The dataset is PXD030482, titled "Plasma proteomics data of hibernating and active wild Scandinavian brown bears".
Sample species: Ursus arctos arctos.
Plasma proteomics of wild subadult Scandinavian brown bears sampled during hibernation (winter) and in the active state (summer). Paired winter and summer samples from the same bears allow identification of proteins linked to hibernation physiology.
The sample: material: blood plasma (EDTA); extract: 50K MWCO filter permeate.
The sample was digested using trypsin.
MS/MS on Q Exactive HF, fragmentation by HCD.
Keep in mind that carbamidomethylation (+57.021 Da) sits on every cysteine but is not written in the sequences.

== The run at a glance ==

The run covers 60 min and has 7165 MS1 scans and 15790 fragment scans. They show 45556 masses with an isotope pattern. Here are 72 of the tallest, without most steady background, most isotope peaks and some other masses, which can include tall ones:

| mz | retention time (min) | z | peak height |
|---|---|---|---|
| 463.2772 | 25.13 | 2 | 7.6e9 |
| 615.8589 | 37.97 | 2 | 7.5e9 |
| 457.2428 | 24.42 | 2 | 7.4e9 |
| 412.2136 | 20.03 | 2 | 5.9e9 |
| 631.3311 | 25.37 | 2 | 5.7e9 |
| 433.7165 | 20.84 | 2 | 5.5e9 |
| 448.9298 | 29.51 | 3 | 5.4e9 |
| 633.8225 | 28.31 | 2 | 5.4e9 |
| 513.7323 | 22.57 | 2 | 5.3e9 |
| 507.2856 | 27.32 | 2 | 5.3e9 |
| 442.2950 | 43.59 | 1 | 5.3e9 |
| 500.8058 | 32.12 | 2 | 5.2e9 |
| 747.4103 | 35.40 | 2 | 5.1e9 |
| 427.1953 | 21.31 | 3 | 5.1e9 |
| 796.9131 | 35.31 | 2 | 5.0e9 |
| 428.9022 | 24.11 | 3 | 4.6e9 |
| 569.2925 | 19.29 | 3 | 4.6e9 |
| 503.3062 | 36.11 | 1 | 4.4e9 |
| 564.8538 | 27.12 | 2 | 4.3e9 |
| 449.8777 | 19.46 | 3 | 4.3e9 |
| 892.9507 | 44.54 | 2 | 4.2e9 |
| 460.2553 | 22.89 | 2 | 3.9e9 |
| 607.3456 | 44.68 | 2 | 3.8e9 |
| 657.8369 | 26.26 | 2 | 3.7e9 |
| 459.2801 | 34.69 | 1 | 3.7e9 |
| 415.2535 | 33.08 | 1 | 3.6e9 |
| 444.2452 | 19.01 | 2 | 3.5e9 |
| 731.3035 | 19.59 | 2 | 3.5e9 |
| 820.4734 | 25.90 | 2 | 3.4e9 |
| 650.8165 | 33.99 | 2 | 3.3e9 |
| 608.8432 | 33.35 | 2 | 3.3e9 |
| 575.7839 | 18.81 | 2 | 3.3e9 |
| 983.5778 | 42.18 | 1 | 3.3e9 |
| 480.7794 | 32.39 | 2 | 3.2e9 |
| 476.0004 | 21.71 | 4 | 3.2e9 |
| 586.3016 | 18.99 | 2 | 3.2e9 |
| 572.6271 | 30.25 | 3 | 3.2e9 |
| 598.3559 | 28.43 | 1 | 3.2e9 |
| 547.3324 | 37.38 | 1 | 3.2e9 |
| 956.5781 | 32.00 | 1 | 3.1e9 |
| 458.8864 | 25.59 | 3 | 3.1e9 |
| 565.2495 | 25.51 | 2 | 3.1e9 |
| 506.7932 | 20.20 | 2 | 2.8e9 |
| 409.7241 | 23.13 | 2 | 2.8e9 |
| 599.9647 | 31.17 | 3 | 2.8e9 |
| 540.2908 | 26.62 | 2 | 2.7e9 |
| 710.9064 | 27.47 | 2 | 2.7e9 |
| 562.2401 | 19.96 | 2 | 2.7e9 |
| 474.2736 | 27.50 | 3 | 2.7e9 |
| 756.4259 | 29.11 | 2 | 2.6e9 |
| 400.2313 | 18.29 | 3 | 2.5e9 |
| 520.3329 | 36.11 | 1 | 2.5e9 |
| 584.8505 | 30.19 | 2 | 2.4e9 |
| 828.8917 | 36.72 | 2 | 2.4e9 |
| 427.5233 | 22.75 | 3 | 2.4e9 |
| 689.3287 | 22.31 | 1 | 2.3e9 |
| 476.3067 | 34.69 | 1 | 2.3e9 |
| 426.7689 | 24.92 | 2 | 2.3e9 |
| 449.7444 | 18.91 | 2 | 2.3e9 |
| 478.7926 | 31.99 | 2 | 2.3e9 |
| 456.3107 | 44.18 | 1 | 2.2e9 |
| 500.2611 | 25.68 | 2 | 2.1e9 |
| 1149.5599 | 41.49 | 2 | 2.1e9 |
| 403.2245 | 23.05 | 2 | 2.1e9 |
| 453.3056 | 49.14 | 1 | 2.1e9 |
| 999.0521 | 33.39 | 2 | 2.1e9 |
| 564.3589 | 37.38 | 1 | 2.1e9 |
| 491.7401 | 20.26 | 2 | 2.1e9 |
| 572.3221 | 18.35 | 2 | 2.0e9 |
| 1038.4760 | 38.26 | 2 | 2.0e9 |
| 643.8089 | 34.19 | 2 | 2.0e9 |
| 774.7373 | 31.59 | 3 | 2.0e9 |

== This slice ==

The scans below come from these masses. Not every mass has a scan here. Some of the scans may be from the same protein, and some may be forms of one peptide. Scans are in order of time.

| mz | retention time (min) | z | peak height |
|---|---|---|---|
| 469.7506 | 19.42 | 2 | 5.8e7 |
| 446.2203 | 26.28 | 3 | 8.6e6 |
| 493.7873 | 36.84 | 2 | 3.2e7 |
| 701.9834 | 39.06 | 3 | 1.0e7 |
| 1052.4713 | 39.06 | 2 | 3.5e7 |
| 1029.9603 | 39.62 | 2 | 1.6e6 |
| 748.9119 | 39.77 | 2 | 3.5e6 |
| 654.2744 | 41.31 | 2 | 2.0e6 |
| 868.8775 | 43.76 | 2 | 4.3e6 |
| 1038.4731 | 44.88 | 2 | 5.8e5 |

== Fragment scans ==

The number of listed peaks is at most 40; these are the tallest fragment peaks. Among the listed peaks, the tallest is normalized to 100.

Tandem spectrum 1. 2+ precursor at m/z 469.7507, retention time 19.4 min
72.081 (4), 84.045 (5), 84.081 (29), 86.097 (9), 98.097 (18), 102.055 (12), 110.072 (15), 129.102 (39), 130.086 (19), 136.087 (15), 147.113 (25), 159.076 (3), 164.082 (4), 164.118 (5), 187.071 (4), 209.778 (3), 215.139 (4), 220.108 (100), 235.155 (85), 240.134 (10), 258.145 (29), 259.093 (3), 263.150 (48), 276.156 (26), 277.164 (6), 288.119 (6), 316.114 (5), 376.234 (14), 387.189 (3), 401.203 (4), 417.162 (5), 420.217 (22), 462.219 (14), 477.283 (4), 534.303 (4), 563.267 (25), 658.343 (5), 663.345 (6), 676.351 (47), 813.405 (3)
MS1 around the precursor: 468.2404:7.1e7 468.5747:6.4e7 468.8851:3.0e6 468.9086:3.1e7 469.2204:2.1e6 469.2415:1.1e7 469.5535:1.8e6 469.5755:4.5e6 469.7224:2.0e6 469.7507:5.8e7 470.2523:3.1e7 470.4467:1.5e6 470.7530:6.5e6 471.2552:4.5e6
Peak assignments: 147.113 [y1], 276.156 [y2], 462.219 [y4], 563.267 [y5], 676.351 [y6], 813.405 [y7], 263.150 [b2], 376.234 [b3], 477.283 [b4], 534.303 [b5], 663.345 [b6], 129.102 [y1-H2O], 130.086 [y1-NH3], 258.145 [y2-H2O], 387.189 [y3-H2O], 658.343 [y6-H2O], 98.097 [a1], 235.155 [a2], 159.076 [TG internal], 187.071 [GE internal], 215.139 [LT internal], 259.093 [EE internal], 288.119 [TGE internal], 316.114 [GEE internal], 401.203 [LTGE internal], 417.162 [TGEE internal], 72.081 [Imm-V], 84.045 [Imm-E-H2O], 84.081 [Imm-K-NH3], 86.097 [Imm-L/I], 102.055 [Imm-E], 110.072 [Imm-H]
Peptide candidates:
* (+26.02)-VHLTGEEK | probable, 85%
* none of these | unlikely, 15%

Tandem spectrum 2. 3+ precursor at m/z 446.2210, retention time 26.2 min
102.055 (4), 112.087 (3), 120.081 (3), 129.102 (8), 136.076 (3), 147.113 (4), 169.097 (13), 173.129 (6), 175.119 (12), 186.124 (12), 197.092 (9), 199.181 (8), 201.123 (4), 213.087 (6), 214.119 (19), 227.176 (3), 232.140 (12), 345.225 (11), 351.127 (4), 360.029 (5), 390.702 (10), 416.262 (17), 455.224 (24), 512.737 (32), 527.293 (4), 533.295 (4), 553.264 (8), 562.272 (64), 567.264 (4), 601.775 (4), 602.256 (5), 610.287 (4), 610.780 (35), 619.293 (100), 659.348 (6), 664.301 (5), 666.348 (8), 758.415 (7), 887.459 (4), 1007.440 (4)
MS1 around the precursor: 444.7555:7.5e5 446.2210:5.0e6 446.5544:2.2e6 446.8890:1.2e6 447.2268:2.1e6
Peak assignments: 175.119 [y1], 232.140 [y2], 345.225 [y3], 416.262 [y4], 659.348 [y7], 758.415 [y8], 887.459 [y9], 512.737 [y10(2+)], 562.272 [y11(2+)], 619.293 [y12(2+)], 214.119 [b2], 527.293 [y5-H2O], 1007.440 [y10-NH3], 553.264 [y11-H2O(2+)], 610.287 [y12-H2O(2+)], 610.780 [y12-NH3(2+)], 197.092 [b2-NH3], 186.124 [a2], 351.127 [NVD(+21.98) internal], 102.055 [Imm-E], 112.087 [Imm-R-NH3]
Peptide candidates:
* VNVDEVGGEALGR, carrying a sodium ion in place of a proton (+21.982 Da) at an undetermined site | probable, 90%

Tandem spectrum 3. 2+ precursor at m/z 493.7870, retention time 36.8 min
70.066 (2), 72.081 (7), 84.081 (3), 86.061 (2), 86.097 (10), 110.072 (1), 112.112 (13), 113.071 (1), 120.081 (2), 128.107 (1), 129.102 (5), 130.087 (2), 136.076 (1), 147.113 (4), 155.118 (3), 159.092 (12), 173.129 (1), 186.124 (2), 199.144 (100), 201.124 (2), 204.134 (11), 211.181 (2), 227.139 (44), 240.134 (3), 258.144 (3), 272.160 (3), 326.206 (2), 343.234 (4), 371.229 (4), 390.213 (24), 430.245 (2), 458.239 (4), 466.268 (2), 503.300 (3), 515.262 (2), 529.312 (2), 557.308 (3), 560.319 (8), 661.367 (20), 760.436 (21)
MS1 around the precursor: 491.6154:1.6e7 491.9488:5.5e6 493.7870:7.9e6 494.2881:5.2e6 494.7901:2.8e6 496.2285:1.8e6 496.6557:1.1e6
Peak assignments: 147.113 [y1], 204.134 [y2], 390.213 [y3], 503.300 [y4], 560.319 [y5], 661.367 [y6], 760.436 [y7], 227.139 [b2], 326.206 [b3], 129.102 [y1-H2O], 130.087 [y1-NH3], 186.124 [y2-H2O], 466.268 [b5-H2O], 86.061 [a1], 199.144 [a2], 173.129 [VT-CO internal], 201.124 [VT internal], 240.134 [VTG-H2O internal], 258.144 [VTG internal], 272.160 [TGL internal], 371.229 [LVTG internal], 458.239 [TGLW internal], 72.081 [Imm-V], 84.081 [Imm-K-NH3], 86.097 [Imm-L/I], 159.092 [Imm-W]
Peptide candidates:
* (+26.02)-SLVTGLWGK | likely, 80%
* none of these | unlikely, 20%

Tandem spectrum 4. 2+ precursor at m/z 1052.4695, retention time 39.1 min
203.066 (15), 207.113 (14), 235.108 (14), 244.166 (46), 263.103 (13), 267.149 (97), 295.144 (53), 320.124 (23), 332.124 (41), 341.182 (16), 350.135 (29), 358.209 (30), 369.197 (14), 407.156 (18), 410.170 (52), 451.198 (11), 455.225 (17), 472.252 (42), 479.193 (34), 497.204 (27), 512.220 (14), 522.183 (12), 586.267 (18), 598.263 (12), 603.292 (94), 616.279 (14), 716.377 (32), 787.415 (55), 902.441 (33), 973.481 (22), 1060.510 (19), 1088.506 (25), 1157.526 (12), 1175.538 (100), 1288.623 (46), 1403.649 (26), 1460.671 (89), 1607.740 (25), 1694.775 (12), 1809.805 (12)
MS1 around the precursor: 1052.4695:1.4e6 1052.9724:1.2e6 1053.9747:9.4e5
Peak assignments: 244.166 [y2], 358.209 [y3], 472.252 [y4], 603.292 [y5], 716.377 [y6], 787.415 [y7], 902.441 [y8], 973.481 [y9], 1088.506 [y10], 1175.538 [y11], 1288.623 [y12], 1403.649 [y13], 1460.671 [y14], 1607.740 [y15], 1694.775 [y16], 1809.805 [y17], 295.144 [b2], 410.170 [b3], 497.204 [b4], 341.182 [y3-NH3], 455.225 [y4-NH3], 586.267 [y5-NH3], 1157.526 [y11-H2O], 479.193 [b4-H2O], 267.149 [a2], 203.066 [DS internal], 207.113 [SF-CO internal], 235.108 [SF internal], 263.103 [FD internal], 320.124 [FGD internal], 332.124 [FDS-H2O internal], 350.135 [FDS internal], 407.156 [DSFG internal]
Peptide candidates:
* FFDSFGDLSS(+27.99)ADAIMNNPK | possible, 45%
* FFDSFGDLS(+27.99)SADAIMNNPK | possible, 45%
These differ only in where the modification sits.

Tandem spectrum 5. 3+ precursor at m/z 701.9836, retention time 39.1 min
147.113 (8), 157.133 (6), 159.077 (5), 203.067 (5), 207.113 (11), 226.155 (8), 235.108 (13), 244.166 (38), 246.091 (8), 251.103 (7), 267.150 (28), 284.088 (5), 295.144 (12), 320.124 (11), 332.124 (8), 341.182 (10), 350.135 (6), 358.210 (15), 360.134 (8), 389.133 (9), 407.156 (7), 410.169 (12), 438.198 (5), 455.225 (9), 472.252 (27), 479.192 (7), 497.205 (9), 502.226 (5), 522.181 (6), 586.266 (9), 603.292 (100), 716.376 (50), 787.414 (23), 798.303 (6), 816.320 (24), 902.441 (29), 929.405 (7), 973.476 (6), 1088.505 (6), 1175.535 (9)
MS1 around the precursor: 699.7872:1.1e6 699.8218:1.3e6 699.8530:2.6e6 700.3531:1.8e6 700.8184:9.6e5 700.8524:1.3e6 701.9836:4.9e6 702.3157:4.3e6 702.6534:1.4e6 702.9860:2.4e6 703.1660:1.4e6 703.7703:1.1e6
Peak assignments: 147.113 [y1], 244.166 [y2], 358.210 [y3], 472.252 [y4], 603.292 [y5], 716.376 [y6], 787.414 [y7], 902.441 [y8], 973.476 [y9], 1088.505 [y10], 1175.535 [y11], 295.144 [b2], 410.169 [b3], 497.205 [b4], 816.320 [b7], 929.405 [b8], 226.155 [y2-H2O], 341.182 [y3-NH3], 455.225 [y4-NH3], 586.266 [y5-NH3], 479.192 [b4-H2O], 798.303 [b7-H2O], 267.150 [a2], 203.067 [DS internal], 207.113 [SF-CO internal], 235.108 [SF internal], 246.091 [MN internal], 320.124 [FGD internal], 332.124 [FDS-H2O internal], 350.135 [FDS internal], 360.134 [MNN internal], 389.133 [SS(+27.99)AD internal], 407.156 [DSFG internal]
Peptide candidates:
* FFDSFGDLSS(+27.99)ADAIMNNPK | probable, 85%
* FFDSFGDLS(+27.99)SADAIMNNPK | unlikely, 5%
These differ only in where the modification sits.

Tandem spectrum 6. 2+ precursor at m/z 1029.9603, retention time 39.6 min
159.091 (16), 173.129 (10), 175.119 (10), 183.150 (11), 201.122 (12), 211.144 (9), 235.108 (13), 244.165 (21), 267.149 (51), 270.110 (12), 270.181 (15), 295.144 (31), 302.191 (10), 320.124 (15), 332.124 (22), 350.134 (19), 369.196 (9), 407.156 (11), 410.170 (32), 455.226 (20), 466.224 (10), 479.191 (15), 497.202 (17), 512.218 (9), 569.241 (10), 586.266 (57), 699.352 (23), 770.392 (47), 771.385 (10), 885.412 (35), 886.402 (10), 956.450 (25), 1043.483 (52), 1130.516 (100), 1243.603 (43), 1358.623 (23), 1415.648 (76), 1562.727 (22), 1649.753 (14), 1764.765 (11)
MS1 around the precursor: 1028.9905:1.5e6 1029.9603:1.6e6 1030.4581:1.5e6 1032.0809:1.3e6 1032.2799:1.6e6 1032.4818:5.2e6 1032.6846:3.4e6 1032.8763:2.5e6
Peak assignments: 244.165 [y2], 455.226 [y4], 586.266 [y5], 699.352 [y6], 770.392 [y7], 885.412 [y8], 956.450 [y9], 1043.483 [y10], 1130.516 [y11], 1243.603 [y12], 1358.623 [y13], 1415.648 [y14], 1562.727 [y15], 1649.753 [y16], 1764.765 [y17], 295.144 [b2], 410.170 [b3], 497.202 [b4], 569.241 [y5-NH3], 479.191 [b4-H2O], 267.149 [a2], 173.129 [LS-CO internal], 201.122 [LS internal], 235.108 [SF internal], 320.124 [FGD internal], 332.124 [FDS-H2O internal], 350.134 [FDS internal], 407.156 [DSFG internal]
Peptide candidates:
* FFDSFGDLSSADAIMNN(-17.03)PK | unlikely, 35%
* FFDSFGDLSSADAIMN(-17.03)NPK | unlikely, 35%
* none of these | unlikely, 30%
These differ only in where the modification sits.

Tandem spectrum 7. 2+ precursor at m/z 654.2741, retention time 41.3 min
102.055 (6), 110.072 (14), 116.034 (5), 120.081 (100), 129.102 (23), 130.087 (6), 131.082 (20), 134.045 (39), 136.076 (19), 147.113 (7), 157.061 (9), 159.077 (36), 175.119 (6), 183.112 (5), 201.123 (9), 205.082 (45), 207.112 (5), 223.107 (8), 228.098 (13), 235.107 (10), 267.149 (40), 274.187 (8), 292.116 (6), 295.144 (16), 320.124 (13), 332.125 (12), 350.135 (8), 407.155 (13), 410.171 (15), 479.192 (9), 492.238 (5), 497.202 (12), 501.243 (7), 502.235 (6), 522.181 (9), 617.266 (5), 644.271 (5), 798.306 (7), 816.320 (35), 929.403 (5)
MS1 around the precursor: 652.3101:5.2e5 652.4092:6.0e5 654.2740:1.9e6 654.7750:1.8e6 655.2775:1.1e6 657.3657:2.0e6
Relative to scan 5, this peptide measures about 796.40 Da lighter. The peaks in common include scan 5's b2, b3, b4, b7 and b8. Shifted by that mass: scan 5's y10 to 292.116 (y3 here).
Peak assignments: 134.045 [y1], 205.082 [y2], 292.116 [y3], 295.144 [b2], 410.171 [b3], 497.202 [b4], 644.271 [b5], 816.320 [b7], 929.403 [b8], 116.034 [y1-H2O], 479.192 [b4-H2O], 798.306 [b7-H2O], 267.149 [a2], 131.082 [SA-CO internal], 159.077 [SA internal], 183.112 [LS-H2O internal], 201.123 [LS internal], 207.112 [SF-CO internal], 235.107 [SF internal], 320.124 [FGD internal], 332.125 [FDS-H2O internal], 350.135 [FDS internal], 407.155 [DSFG internal], 120.081 [Imm-F]
Peptide candidates:
* FFDSFGDLSSAD | confident, 99%

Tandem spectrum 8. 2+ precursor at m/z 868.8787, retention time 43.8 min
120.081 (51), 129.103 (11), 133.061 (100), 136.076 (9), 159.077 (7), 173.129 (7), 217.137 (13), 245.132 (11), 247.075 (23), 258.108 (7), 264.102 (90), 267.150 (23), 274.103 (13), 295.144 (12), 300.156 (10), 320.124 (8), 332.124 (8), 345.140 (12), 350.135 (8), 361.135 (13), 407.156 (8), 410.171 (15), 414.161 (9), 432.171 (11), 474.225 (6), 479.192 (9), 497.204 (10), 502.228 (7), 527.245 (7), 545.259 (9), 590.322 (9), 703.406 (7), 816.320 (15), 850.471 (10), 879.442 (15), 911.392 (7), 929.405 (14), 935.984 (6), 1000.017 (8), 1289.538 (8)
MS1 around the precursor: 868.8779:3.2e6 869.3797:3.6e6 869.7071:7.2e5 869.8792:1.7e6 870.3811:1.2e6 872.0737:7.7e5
Relative to scan 7, the neutral mass is about 429.21 Da heavier. The peaks in common include scan 7's b2, b3, b4, b7 and b8.
Peak assignments: 133.061 [y1], 264.102 [y2], 295.144 [b2], 410.171 [b3], 497.204 [b4], 816.320 [b7], 929.405 [b8], 1289.538 [b12], 247.075 [y2-NH3], 479.192 [b4-H2O], 911.392 [b8-H2O], 267.150 [a2], 159.077 [SA internal], 217.137 [IM-CO internal], 245.132 [IM internal], 258.108 [ADA internal], 274.103 [SAD internal], 300.156 [DAI internal], 320.124 [FGD internal], 332.124 [FDS-H2O internal], 345.140 [SADA internal], 350.135 [FDS internal], 361.135 [SSAD internal], 407.156 [DSFG internal], 120.081 [Imm-F]
Peptide candidates:
* FFDSFGDLSSADAIMN | confident, 99%

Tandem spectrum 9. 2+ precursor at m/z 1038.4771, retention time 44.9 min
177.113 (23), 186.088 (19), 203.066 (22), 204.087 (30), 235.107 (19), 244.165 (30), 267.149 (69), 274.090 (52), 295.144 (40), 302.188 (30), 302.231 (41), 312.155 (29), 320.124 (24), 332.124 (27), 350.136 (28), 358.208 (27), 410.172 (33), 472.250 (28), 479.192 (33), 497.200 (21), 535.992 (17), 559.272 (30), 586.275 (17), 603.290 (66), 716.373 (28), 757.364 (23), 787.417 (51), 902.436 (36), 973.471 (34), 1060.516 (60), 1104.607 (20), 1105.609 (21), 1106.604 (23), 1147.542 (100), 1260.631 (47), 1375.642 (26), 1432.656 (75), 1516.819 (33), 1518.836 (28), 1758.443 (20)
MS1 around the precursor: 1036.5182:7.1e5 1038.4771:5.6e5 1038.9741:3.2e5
Compared with scan 5, this peptide measures about 27.99 Da lighter. The peaks in common include that scan's y2, y3, y4, y5, y6, y7, y8 and y9. Moved by the same mass: scan 5's y10 to 1060.516, y11 to 1147.542.
Peak assignments: 244.165 [y2], 358.208 [y3], 472.250 [y4], 603.290 [y5], 716.373 [y6], 787.417 [y7], 902.436 [y8], 973.471 [y9], 1060.516 [y10], 1147.542 [y11], 1260.631 [y12], 1375.642 [y13], 1432.656 [y14], 295.144 [b2], 410.172 [b3], 497.200 [b4], 586.275 [y5-NH3], 479.192 [b4-H2O], 267.149 [a2], 203.066 [DS internal], 235.107 [SF internal], 320.124 [FGD internal], 332.124 [FDS-H2O internal], 350.136 [FDS internal]
Peptide candidates:
* FFDSFGDLSSADAIMNNPK | confident, 99%

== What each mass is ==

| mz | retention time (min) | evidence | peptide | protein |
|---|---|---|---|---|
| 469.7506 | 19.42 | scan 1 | (+26.02)-VHLTGEEK | HBB (or a close relative) |
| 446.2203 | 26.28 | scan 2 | VNVDEVGGEALGR + a sodium ion in place of a proton (+21.982 Da) (site open) | HBB (or a close relative) |
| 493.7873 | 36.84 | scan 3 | (+26.02)-SLVTGLWGK (uncertain) | HBB (or a close relative), if the peptide is right |
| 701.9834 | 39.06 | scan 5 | FFDSFGDLSS(+27.99)ADAIMNNPK (site uncertain) | HBB (or a close relative) |
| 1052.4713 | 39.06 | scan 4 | FFDSFGDLSS(+27.99)ADAIMNNPK (site uncertain) | HBB (or a close relative) |
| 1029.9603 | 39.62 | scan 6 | FFDSFGDLSSADAIMNN(-17.03)PK (only a guess) | HBB (or a close relative), if the peptide is right |
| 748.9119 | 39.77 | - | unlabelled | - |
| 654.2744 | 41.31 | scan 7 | FFDSFGDLSSAD | HBB (or a close relative) |
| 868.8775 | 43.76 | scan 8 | FFDSFGDLSSADAIMN | HBB (or a close relative) |
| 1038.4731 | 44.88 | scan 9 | FFDSFGDLSSADAIMNNPK | HBB (or a close relative) |

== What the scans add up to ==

- Scans 1, 2, 4, 5, 7, 8 and 9: 5 peptides of Hemoglobin subunit beta (HBB, P68011, Ursus maritimus). These scans cover residues 1-8, 18-30 and 41-59 of its 146 residues. Scans 3 and 6 may belong here too.